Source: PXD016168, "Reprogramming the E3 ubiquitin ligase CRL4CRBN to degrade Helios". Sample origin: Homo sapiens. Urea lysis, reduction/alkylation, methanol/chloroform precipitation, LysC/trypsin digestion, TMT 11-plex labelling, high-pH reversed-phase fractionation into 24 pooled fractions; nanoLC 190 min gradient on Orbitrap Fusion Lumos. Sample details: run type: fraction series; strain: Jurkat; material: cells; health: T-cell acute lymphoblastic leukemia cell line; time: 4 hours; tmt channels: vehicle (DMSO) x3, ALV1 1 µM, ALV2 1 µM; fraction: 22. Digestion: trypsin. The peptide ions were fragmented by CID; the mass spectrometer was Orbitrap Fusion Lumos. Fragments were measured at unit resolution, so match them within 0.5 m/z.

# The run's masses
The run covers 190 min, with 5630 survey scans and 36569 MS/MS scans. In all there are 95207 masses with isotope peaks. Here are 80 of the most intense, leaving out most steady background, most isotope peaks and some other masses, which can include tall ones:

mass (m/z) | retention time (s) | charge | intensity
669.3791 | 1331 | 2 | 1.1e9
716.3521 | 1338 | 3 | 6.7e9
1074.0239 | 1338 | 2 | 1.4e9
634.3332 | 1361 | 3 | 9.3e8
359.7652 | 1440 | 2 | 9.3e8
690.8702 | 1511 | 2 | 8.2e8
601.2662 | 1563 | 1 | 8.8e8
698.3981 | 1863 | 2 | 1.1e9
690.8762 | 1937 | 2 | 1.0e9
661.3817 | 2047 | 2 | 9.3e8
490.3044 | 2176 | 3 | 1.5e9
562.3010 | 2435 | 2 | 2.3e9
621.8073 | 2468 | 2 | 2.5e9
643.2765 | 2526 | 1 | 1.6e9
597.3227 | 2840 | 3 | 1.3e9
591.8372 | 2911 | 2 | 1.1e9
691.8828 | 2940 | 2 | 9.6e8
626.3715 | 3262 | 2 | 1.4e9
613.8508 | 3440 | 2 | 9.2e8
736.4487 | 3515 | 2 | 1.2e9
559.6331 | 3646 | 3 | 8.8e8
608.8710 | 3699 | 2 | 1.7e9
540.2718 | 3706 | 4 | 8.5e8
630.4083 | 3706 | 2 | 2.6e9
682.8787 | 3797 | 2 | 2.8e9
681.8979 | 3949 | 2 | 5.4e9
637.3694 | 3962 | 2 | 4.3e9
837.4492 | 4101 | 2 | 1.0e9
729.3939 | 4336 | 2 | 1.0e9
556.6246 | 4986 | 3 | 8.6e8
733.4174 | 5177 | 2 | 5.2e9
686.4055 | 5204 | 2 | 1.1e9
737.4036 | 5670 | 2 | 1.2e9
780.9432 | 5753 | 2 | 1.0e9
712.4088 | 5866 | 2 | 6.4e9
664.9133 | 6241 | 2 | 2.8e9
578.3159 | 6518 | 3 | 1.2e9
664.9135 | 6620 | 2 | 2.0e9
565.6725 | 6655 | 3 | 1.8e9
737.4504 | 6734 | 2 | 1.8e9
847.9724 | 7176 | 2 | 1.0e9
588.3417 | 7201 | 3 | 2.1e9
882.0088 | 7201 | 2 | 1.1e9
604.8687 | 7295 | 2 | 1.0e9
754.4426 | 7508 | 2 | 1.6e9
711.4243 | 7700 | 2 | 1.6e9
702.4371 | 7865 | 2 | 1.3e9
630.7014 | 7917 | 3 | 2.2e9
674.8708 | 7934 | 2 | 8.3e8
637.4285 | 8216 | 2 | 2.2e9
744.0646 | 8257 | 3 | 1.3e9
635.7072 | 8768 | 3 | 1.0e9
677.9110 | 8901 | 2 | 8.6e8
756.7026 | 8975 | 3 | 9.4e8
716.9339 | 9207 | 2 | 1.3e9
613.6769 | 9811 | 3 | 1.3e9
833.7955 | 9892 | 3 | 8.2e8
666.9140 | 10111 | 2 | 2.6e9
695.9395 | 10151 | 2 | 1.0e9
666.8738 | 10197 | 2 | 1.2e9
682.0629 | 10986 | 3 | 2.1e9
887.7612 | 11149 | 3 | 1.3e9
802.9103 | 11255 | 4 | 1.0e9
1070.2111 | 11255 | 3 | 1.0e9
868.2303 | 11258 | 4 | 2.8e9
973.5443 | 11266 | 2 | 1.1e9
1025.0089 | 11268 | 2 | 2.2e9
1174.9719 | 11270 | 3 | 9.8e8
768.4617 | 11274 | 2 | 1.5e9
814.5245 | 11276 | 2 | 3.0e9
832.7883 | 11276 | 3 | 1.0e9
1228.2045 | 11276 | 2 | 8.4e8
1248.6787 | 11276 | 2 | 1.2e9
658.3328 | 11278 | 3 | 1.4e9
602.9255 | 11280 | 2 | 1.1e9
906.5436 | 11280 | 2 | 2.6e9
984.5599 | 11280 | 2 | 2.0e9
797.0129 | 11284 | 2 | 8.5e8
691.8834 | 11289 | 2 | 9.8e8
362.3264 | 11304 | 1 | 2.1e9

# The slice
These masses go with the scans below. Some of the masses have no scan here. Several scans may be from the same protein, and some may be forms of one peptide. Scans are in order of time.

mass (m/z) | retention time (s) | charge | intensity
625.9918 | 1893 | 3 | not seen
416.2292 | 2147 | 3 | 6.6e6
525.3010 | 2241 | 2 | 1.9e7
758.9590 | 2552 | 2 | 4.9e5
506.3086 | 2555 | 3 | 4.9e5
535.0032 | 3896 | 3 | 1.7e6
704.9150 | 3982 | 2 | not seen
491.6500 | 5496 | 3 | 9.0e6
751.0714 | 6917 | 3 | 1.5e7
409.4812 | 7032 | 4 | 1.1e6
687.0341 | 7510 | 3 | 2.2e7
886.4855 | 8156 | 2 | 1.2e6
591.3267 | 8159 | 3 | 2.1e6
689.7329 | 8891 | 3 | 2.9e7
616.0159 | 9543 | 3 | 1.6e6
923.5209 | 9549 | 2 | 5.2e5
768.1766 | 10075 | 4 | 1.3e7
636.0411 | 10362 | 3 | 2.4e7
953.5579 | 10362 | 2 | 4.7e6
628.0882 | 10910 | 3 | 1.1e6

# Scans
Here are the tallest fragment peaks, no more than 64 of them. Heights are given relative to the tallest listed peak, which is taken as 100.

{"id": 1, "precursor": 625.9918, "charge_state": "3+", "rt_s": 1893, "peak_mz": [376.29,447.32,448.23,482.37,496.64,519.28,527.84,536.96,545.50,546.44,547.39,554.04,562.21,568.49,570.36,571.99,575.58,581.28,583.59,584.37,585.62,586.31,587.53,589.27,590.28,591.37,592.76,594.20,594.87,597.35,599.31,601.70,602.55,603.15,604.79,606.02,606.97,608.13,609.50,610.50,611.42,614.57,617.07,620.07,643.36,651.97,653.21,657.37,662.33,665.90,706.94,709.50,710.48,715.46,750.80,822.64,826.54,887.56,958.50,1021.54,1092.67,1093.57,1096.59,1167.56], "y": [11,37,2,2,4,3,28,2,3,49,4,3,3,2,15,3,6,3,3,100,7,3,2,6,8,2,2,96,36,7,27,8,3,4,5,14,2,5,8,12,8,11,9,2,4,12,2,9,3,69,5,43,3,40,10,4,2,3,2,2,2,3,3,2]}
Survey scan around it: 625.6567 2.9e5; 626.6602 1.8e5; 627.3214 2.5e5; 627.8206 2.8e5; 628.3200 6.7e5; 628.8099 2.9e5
Candidate peptides:
  [TMT6plex]-DHDNDNNLYVAK[TMT6plex] | high, 99%
Source protein: Histone-lysine N-methyltransferase KMT5B (KMT5B, Q4FZB7)
Explained peaks: {"b8^2": 584.37, "b9^2": 665.90, "y3": 546.44, "y4": 709.50, "b10^2": 715.46, "y2": 447.32, "b7^2": 527.84, "y1": 376.29, "b11^2": 750.80, "b3": 597.35, "y5": 822.64, "y3 isotope": 547.39, "y4 isotope": 710.48, "b2": 482.37, "y2 isotope": 448.23, "b5": 826.54, "b8": 1167.56}

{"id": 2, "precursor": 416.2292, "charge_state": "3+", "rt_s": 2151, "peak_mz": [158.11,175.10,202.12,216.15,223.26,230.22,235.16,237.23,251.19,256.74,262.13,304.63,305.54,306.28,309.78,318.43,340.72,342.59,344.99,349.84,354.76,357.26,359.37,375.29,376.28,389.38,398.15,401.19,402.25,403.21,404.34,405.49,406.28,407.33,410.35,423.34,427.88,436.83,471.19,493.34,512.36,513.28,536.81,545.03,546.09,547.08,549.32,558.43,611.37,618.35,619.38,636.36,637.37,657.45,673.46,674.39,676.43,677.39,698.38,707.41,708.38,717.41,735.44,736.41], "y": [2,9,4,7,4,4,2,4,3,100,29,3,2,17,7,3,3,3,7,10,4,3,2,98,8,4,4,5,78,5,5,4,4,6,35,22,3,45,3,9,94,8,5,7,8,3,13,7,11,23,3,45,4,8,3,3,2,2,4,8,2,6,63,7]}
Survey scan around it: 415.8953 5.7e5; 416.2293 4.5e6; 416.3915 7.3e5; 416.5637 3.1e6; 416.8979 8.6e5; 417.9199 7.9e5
Candidate peptides:
  [TMT6plex]-GDFSVHISR | high, 99%
Source protein: Nucleoside diphosphate kinase, mitochondrial (NME4, O00746)
Explained peaks: {"y4^2": 256.74, "y3": 375.29, "y4": 512.36, "b2": 402.25, "b5": 735.44, "b4": 636.36, "b6^2": 436.83, "p-18^3": 410.35, "y2": 262.13, "b4-18": 618.35, "y7^2": 423.34, "y5^2": 306.28, "b3": 549.32, "y5": 611.37, "y6^2": 349.84, "b7^2": 493.34, "y1": 175.10, "y3 isotope": 376.28, "y4 isotope": 513.28, "b5 isotope": 736.41, "b2 isotope": 403.21, "b8^2": 536.81, "b4 isotope": 637.37, "y6": 698.38, "b4-18 isotope": 619.38, "y3-18": 357.26}

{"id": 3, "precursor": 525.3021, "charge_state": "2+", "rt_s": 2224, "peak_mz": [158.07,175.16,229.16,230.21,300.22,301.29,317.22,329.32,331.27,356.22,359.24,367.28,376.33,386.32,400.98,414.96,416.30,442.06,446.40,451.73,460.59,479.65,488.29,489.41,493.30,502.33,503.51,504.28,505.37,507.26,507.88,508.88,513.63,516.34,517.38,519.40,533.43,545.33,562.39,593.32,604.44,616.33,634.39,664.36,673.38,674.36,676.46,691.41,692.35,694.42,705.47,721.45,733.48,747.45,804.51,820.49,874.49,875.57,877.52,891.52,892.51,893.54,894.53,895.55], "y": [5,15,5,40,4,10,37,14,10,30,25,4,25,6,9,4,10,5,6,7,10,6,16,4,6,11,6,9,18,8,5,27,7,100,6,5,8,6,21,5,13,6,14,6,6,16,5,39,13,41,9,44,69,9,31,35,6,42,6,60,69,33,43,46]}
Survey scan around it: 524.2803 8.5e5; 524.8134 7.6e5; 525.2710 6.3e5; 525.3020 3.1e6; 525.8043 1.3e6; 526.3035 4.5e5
Candidate peptides:
  [TMT6plex]-VGFAEAAR | high, 99%
Source protein: Cathepsin D (CTSD, P07339)
Explained peaks: {"p-18^2": 516.34, "b5": 733.48, "y7": 721.45, "b7": 875.57, "y3": 317.22, "b6": 804.51, "a3": 505.37, "y1": 175.16, "b1": 329.32, "b4": 604.44, "a1": 301.29, "a5": 705.47, "b3": 533.43, "b2": 386.32, "y4": 446.40, "y6": 664.36, "y2-17": 229.16, "y1-17": 158.07, "y3-17": 300.22}

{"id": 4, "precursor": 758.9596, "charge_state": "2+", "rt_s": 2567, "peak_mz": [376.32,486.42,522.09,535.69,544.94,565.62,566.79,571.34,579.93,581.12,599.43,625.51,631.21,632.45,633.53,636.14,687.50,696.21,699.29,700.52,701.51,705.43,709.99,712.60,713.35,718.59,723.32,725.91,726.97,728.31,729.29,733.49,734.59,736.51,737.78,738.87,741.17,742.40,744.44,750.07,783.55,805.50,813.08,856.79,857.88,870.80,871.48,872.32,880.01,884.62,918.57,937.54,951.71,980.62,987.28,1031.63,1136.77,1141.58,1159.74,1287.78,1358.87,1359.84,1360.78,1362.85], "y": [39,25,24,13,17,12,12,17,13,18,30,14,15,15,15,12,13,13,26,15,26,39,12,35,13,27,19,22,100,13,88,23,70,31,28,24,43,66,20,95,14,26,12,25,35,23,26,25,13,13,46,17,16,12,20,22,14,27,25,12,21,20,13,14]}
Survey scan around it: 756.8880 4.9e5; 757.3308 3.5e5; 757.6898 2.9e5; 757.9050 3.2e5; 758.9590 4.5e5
Candidate peptides:
  [TMT6plex]-QQIIATQEK[TMT6plex] | high, 99%
Source protein: Rootletin (CROCC, Q5TZA2)
Explained peaks: {"p-18^2": 750.07, "y4": 734.59, "y6": 918.57, "y1": 376.32, "b4": 712.60, "b3": 599.43, "y5": 805.50, "y8": 1159.74, "b2": 486.42, "y7": 1031.63, "a3 or y8-18^2": 571.34, "b5": 783.55, "b6": 884.62}

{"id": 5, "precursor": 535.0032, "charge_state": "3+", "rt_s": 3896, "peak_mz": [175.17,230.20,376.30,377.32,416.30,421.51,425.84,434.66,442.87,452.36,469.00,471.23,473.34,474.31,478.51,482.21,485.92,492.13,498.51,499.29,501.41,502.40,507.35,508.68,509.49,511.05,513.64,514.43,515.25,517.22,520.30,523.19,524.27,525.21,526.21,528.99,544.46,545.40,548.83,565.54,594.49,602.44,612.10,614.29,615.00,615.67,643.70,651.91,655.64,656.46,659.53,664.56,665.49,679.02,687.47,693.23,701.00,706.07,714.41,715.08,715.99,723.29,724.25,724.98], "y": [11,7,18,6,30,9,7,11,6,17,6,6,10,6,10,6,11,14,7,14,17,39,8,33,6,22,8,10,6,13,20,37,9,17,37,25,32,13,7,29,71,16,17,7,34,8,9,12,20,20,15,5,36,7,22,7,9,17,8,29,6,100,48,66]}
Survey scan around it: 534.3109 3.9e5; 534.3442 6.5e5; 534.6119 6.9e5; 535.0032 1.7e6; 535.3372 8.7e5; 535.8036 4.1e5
Candidate peptides:
  [TMT6plex]-ADSVGK[TMT6plex]LVTVR | high, 99%
Source protein: DNA replication licensing factor MCM7 (MCM7, P33993)
Explained peaks: {"y9^2": 594.49, "b9^2": 665.49, "b8^2": 615.00, "b6^2": 508.68, "b2": 416.30, "b7^2": 565.54, "b10^2": 715.08, "y7^2": 501.41, "b10-18^2": 706.07, "b4": 602.44, "b5": 659.53, "y10^2": 651.91, "y1": 175.17}

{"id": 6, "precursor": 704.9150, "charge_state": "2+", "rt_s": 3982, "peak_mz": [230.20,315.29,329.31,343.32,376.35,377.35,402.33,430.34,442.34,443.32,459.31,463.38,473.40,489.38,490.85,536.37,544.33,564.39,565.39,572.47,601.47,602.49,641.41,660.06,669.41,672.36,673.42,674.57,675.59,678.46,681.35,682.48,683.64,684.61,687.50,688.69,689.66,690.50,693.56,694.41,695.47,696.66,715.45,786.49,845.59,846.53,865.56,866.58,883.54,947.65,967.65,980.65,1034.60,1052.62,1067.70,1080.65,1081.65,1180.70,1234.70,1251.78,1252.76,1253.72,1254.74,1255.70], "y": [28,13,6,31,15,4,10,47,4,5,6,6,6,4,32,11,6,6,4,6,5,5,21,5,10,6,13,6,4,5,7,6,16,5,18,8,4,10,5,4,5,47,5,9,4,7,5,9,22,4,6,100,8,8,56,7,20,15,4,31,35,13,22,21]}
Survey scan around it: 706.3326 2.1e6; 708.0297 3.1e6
Candidate peptides:
  [TMT6plex]-VNTGLMTSK[TMT6plex] | fairly high, 90%
Source protein: CAP-Gly domain-containing linker protein 4 (CLIP4, Q8N3C7)
Explained peaks: {"y1": 376.35, "y8": 1080.65, "b1": 329.31, "y3": 564.39, "b3": 544.33, "y2": 463.38, "y4": 695.47, "y6": 865.56, "b2": 443.32, "b4": 601.47, "y4-17": 678.46, "b6": 845.59, "y1 isotope": 377.35}

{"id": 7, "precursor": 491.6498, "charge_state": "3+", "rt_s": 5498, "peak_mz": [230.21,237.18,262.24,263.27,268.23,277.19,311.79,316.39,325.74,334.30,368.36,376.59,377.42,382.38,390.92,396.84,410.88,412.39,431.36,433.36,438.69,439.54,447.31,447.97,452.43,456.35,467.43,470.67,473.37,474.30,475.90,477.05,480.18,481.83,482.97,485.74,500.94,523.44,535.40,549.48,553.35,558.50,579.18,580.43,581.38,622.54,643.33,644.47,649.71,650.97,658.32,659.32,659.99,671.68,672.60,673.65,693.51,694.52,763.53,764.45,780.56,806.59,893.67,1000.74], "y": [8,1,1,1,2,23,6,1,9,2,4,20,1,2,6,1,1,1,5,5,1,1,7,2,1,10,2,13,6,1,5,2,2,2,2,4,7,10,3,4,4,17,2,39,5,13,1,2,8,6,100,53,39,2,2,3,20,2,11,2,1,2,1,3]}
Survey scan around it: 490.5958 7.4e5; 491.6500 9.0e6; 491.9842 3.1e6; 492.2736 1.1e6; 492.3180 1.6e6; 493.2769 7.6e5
Candidate peptides:
  [TMT6plex]-SRPPLLGFK[TMT6plex] | high, 99%
Source protein: Ubiquitin-protein ligase E3C (UBE3C, Q15386)
Explained peaks: {"y3": 580.43, "y4": 693.51, "b5-17": 763.53, "b2-17": 456.35, "y2": 523.44, "b6^2": 447.31, "y7^2": 500.94, "b2": 473.37, "b5^2": 390.92, "y3 isotope": 581.38, "b7^2": 475.90, "b8^2": 549.48, "b3-17": 553.35, "p-18^3": 485.74, "y7": 1000.74, "y4 isotope": 694.52, "y8^2": 579.18, "y5": 806.59, "b5-17 isotope": 764.45, "b5": 780.56, "b6": 893.67, "b2 isotope": 474.30}

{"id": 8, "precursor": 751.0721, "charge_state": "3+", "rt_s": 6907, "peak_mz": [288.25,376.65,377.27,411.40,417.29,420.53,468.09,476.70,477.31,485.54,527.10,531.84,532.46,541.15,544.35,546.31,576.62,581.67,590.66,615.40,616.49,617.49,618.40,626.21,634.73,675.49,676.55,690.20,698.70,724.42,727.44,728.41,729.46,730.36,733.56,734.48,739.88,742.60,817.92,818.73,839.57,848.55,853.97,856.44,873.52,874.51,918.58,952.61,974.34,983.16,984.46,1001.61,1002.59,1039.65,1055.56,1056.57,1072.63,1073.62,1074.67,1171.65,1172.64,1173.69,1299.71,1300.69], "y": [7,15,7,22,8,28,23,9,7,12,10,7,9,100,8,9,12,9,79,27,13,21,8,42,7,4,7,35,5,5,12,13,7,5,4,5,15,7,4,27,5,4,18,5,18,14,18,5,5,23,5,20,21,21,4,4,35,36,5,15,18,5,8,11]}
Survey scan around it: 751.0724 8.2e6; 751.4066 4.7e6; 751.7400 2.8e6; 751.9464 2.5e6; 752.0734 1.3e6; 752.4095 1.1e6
Candidate peptides:
  [TMT6plex]-SNLAHSLQVAQQQAEELR | high, 99%
Source protein: Rootletin (CROCC, Q5TZA2)
Explained peaks: {"b8^2": 541.15, "b9^2": 590.66, "b10^2": 626.21, "b11^2": 690.20, "y9": 1072.63, "b6^2": 420.53, "b4": 615.40, "y5": 617.49, "y8": 1001.61, "y7": 873.52, "y10": 1171.65, "b5^2": 376.65, "b4 isotope": 616.49, "y6-17": 728.41, "y6-18": 727.44, "y4": 546.31, "b7^2": 476.70, "y11": 1299.71, "y3": 417.29, "b3": 544.35, "y5 isotope": 618.40, "y2": 288.25, "y6-17 isotope": 729.46, "y8-17": 984.46, "b5-18": 734.48, "b7": 952.61, "b6": 839.57, "y7-17": 856.44, "y9-17": 1055.56}

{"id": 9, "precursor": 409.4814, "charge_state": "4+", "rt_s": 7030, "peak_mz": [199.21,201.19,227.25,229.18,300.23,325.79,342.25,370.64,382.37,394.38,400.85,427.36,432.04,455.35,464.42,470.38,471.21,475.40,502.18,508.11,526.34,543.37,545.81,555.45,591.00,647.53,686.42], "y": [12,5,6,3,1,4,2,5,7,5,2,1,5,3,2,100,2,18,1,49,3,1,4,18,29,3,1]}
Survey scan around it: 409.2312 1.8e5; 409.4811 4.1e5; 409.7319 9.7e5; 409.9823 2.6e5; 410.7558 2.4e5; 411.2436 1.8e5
Candidate peptides:
  LLDIAC[Carbamidomethyl]WIHHK[TMT6plex] | high, 99%
Source protein: Cathepsin D (CTSD, P07339)
Explained peaks: {"y9^3": 470.38, "y10^3": 508.11, "y7^2": 591.00, "y5^2": 475.40, "y6^2": 555.45, "a2": 199.21, "y4^2": 382.37, "b2": 227.25, "y7^3": 394.38, "y3^2": 325.79, "y8^2": 647.53, "b5": 526.34, "b4": 455.35, "b3": 342.25, "b6": 686.42}

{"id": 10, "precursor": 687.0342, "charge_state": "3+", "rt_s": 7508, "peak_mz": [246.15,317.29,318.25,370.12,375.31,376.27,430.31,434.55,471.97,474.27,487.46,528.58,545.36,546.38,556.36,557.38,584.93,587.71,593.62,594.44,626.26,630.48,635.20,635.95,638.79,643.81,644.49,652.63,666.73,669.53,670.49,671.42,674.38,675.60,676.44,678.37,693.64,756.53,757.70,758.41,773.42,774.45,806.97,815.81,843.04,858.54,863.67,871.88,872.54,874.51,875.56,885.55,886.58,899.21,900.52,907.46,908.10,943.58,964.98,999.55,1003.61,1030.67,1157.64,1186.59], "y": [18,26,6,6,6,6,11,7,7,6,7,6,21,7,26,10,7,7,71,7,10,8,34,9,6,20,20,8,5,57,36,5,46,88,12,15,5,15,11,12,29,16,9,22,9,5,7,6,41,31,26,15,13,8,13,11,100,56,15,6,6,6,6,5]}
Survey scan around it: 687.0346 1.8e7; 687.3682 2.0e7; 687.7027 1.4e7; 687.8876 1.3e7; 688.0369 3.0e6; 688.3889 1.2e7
Candidate peptides:
  [TMT6plex]-GVGIISEGNETVEDIAAR | high, 99%
Source protein: Sodium/potassium-transporting ATPase subunit alpha-3 (ATP1A3, P13637) (or a close relative)
Explained peaks: {"b10^2": 593.62, "b5": 669.53, "y6": 674.38, "b11-18^2": 635.20, "y8": 874.51, "y7": 773.42, "y3": 317.29, "b4": 556.36, "b14^2": 815.81, "y5": 545.36, "y2": 246.15, "y7 isotope": 774.45, "b7": 885.55, "b6": 756.53, "b16^2": 907.46, "y4": 430.31, "b4 isotope": 557.38, "y12^2": 652.63, "y11^2": 587.71, "y5 isotope": 546.38, "y9": 1003.61, "b12^2": 693.64}

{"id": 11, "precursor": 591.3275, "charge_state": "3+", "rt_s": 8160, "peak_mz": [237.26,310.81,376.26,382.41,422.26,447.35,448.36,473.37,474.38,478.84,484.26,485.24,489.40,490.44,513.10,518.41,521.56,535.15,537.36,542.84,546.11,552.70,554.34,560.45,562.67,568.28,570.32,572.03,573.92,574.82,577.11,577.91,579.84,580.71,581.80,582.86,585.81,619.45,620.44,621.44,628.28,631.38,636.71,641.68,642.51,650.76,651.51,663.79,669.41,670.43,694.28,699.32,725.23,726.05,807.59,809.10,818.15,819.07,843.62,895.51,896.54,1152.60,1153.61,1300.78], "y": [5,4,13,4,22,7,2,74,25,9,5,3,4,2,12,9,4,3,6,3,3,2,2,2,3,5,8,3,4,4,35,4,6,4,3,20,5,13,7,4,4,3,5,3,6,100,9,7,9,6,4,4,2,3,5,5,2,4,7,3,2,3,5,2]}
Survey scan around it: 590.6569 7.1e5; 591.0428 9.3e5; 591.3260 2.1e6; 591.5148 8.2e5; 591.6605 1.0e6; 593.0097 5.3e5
Candidate peptides:
  [TMT6plex]-YYLPEEQFPK[TMT6plex] | high, 98%
Source protein: Sodium/potassium-transporting ATPase subunit alpha-3 (ATP1A3, P13637)
Explained peaks: {"b8^2": 650.76, "y2": 473.37, "b7^2": 577.11, "y2 isotope": 474.38, "y1": 376.26, "b6^2": 513.10, "b3": 669.41, "b3-18": 651.51, "b5": 895.51, "b7": 1152.60, "b5 isotope": 896.54}

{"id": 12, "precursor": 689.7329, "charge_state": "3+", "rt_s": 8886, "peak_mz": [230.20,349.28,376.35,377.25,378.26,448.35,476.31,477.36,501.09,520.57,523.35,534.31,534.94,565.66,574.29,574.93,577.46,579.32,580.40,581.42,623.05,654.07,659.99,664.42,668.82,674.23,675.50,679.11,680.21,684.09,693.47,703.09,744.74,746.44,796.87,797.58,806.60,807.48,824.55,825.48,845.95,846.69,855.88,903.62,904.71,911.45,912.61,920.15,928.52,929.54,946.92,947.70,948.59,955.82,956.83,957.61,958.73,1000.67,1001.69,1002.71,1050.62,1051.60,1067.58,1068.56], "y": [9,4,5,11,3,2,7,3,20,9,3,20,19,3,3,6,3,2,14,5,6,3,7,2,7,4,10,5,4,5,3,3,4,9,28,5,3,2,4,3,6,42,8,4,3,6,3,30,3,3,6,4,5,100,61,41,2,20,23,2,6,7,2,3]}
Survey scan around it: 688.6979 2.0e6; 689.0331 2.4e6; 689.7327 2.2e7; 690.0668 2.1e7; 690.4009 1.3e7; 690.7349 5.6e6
Compared with scan 7, this peptide measures about 594.25 Da heavier. Recurring here: scan 7's y2, y3, y4, y5, y7 and y7^2. Moved by the same mass, divided by the ion's charge: scan 7's b2 to 1067.58 (b7 here), b8^2 to 846.69 (b13^2 here).
Candidate peptides:
  [TMT6plex]-FVTSC[Carbamidomethyl]SRPPLLGFK[TMT6plex] | high, 99%
Source protein: Ubiquitin-protein ligase E3C (UBE3C, Q15386)
Explained peaks: {"b13^2": 846.69, "y12^2": 796.87, "b7^2": 534.31, "y7": 1000.67, "y7^2": 501.09, "y3": 580.40, "b1": 377.25, "y4-18": 675.50, "b2": 476.31, "b6": 911.45, "y13^2": 845.95, "y3 isotope": 581.42, "y1": 376.35, "y6": 903.62, "b5": 824.55, "a1": 349.28, "b3": 577.46, "y2": 523.35, "b1 isotope": 378.26, "y4": 693.47, "y5": 806.60, "y6 isotope": 904.71, "b6 isotope": 912.61, "b5 isotope": 825.48, "b7": 1067.58, "b4": 664.42, "a2": 448.35}

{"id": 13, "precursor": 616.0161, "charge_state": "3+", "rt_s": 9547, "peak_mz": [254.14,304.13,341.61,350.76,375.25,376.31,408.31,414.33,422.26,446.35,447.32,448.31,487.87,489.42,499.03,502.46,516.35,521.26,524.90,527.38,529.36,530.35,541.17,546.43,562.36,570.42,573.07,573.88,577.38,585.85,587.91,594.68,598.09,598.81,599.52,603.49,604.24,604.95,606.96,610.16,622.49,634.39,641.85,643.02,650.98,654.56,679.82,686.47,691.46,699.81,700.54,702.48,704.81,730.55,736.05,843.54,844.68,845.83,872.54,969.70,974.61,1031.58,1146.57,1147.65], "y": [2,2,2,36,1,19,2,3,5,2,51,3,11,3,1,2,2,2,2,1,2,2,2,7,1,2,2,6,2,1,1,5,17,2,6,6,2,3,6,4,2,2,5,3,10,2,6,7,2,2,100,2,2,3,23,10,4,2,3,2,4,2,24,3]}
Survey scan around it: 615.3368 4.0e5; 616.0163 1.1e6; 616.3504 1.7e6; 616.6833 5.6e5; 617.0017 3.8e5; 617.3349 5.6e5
Candidate peptides:
  [TMT6plex]-INIC[Carbamidomethyl]LMGDPGVAK[TMT6plex] | high, 99%
Source protein: DNA replication licensing factor MCM7 (MCM7, P33993)
Explained peaks: {"y5": 700.54, "y2": 447.32, "y5^2": 350.76, "b8": 1146.57, "b12^2": 736.05, "y1": 376.31, "b6^2": 487.87, "b5": 843.54, "b10^2": 650.98, "y3": 546.43, "y4": 603.49, "b8^2": 573.88, "b10-18^2": 641.85, "b5 isotope": 844.68, "b6": 974.61, "b8 isotope": 1147.65, "y7": 872.54, "b4": 730.55, "y2 isotope": 448.31, "b7^2": 516.35, "y6^2": 408.31, "b7": 1031.58, "y3-17": 529.36}

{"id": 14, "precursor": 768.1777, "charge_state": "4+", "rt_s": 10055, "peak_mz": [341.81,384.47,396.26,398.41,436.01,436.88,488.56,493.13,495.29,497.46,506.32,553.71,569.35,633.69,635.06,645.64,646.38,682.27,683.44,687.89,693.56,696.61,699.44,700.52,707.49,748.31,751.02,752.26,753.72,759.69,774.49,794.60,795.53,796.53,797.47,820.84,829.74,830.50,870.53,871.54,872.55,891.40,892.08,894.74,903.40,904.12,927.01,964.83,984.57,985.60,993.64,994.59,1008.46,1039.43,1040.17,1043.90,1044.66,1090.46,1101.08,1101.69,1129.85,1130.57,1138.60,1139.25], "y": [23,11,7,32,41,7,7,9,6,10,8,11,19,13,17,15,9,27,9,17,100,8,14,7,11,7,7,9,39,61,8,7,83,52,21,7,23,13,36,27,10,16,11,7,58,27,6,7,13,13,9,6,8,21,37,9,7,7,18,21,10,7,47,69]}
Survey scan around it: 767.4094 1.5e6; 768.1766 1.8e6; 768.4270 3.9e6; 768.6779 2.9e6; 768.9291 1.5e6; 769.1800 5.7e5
Candidate peptides:
  [TMT6plex]-DSHLIPTPQAPSIAFPLANPPVAPHPR | high, 99%
Source protein: DNA topoisomerase 2-binding protein 1 (TOPBP1, Q92547)
Explained peaks: {"b5": 795.53, "b15^2": 903.40, "b5 isotope": 796.53, "y22^2": 1138.60, "y8^2": 436.01, "y8": 870.53, "b5^2": 398.41, "b4": 682.27, "b4^2": 341.81, "b14^2": 829.74, "y20^2": 1039.43, "b3": 569.35, "b19^2": 1101.08, "y17^2": 891.40, "b10^2": 645.64, "y9": 984.57, "y12^2": 633.69, "b7^2": 497.46, "b4 isotope": 683.44, "b7": 993.64, "b18^2": 1043.90, "y4": 506.32, "b8": 1090.46, "b7 isotope": 994.59}

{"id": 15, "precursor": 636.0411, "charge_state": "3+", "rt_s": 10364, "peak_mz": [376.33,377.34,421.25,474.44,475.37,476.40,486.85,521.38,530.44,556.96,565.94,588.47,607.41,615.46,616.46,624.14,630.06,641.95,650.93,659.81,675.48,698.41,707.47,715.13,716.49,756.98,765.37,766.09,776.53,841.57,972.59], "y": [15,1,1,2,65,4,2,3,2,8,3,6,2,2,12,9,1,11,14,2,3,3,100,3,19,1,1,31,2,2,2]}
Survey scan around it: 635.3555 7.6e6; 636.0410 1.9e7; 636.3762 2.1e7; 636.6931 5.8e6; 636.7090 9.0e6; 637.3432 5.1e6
Candidate peptides:
  [TMT6plex]-QLQEIMSATSIVK[TMT6plex] | high, 99%
Source protein: DNA topoisomerase 2-binding protein 1 (TOPBP1, Q92547)
Explained peaks: {"b11-18^2": 707.47, "y2": 475.37, "b12^2": 766.09, "b11^2": 716.49, "y1": 376.33, "b10-18^2": 650.93, "b9^2": 616.46, "b8-18^2": 556.96, "y3": 588.47, "y2 isotope": 476.40, "b7-18^2": 521.38, "y4": 675.48, "b8^2": 565.94, "b9-18^2": 607.41, "b6^2": 486.85, "b5": 841.57, "y5": 776.53, "b6": 972.59, "y1 isotope": 377.34}

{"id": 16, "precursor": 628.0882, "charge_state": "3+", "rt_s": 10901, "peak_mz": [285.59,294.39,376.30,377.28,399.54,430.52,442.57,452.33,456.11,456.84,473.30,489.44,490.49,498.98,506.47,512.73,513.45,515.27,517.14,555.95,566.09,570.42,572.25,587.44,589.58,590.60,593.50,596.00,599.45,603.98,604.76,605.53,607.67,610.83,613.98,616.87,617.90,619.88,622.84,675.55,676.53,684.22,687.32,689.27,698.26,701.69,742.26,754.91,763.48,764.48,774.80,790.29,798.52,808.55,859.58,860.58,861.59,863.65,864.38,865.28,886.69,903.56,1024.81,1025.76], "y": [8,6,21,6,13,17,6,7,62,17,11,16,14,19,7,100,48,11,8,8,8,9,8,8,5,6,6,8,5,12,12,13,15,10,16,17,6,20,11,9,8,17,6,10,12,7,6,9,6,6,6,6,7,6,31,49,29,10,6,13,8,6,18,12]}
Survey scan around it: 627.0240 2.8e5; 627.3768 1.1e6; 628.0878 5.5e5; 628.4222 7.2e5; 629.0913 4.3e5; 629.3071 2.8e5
Candidate peptides:
  [TMT6plex]-K[TMT6plex]PILLPSWIK[TMT6plex] | high, 99%
Source protein: DNA topoisomerase 2-binding protein 1 (TOPBP1, Q92547)
Explained peaks: {"b5^2": 512.73, "b4^2": 456.11, "y5": 859.58, "y1": 376.30, "y5^2": 430.52, "y2": 489.44, "b3^2": 399.54, "y3": 675.55, "b1": 587.44, "b1^2": 294.39, "y1 isotope": 377.28}

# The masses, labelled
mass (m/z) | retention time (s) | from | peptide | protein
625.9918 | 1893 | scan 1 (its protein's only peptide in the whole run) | [TMT6plex]-DHDNDNNLYVAK[TMT6plex] | KMT5B (rests on one peptide)
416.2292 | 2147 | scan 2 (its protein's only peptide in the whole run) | [TMT6plex]-GDFSVHISR | NME4 (rests on one peptide)
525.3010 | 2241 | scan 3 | [TMT6plex]-VGFAEAAR | CTSD
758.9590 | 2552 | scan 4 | [TMT6plex]-QQIIATQEK[TMT6plex] | CROCC
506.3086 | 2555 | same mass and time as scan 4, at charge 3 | [TMT6plex]-QQIIATQEK[TMT6plex] | CROCC
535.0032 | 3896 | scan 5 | [TMT6plex]-ADSVGK[TMT6plex]LVTVR | MCM7
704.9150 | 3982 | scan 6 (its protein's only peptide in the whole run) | [TMT6plex]-VNTGLMTSK[TMT6plex] | CLIP4 (rests on one peptide)
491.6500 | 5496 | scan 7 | [TMT6plex]-SRPPLLGFK[TMT6plex] | UBE3C
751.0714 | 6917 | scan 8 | [TMT6plex]-SNLAHSLQVAQQQAEELR | CROCC
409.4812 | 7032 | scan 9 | LLDIAC[Carbamidomethyl]WIHHK[TMT6plex] | CTSD
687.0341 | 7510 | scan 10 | [TMT6plex]-GVGIISEGNETVEDIAAR | ATP1A3 (or a close relative)
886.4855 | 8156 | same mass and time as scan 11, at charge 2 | [TMT6plex]-YYLPEEQFPK[TMT6plex] | ATP1A3
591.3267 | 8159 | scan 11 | [TMT6plex]-YYLPEEQFPK[TMT6plex] | ATP1A3
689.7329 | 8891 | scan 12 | [TMT6plex]-FVTSC[Carbamidomethyl]SRPPLLGFK[TMT6plex] | UBE3C
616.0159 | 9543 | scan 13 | [TMT6plex]-INIC[Carbamidomethyl]LMGDPGVAK[TMT6plex] | MCM7
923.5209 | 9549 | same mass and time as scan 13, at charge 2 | [TMT6plex]-INIC[Carbamidomethyl]LMGDPGVAK[TMT6plex] | MCM7
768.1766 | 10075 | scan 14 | [TMT6plex]-DSHLIPTPQAPSIAFPLANPPVAPHPR | TOPBP1
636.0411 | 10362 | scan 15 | [TMT6plex]-QLQEIMSATSIVK[TMT6plex] | TOPBP1
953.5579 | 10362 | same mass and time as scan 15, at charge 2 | [TMT6plex]-QLQEIMSATSIVK[TMT6plex] | TOPBP1
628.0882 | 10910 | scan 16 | [TMT6plex]-K[TMT6plex]PILLPSWIK[TMT6plex] | TOPBP1

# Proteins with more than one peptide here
- Scans 3 and 9: 2 peptides of Cathepsin D (CTSD, P07339). These scans cover residues 112-122 and 404-411 of its 412 residues.
- Scans 4 and 8: 2 peptides of Rootletin (CROCC, Q5TZA2). These scans cover residues 606-623 and 953-961 of its 2017 residues.
- Scans 5 and 13: 2 peptides of DNA replication licensing factor MCM7 (MCM7, P33993). These scans cover residues 154-164 and 375-387 of its 719 residues.
- Scans 7 and 12: 2 peptides of Ubiquitin-protein ligase E3C (UBE3C, Q15386). These scans cover residues 1014-1027 of its 1083 residues.
- Scans 10 and 11: 2 peptides of Sodium/potassium-transporting ATPase subunit alpha-3 (ATP1A3, P13637). These scans cover residues 548-557 and 620-637 of its 1013 residues. 1 of the peptides could also come from a close relative.
- Scans 14, 15 and 16: 3 peptides of DNA topoisomerase 2-binding protein 1 (TOPBP1, Q92547). These scans cover residues 164-173, 1074-1086 and 1225-1251 of its 1522 residues.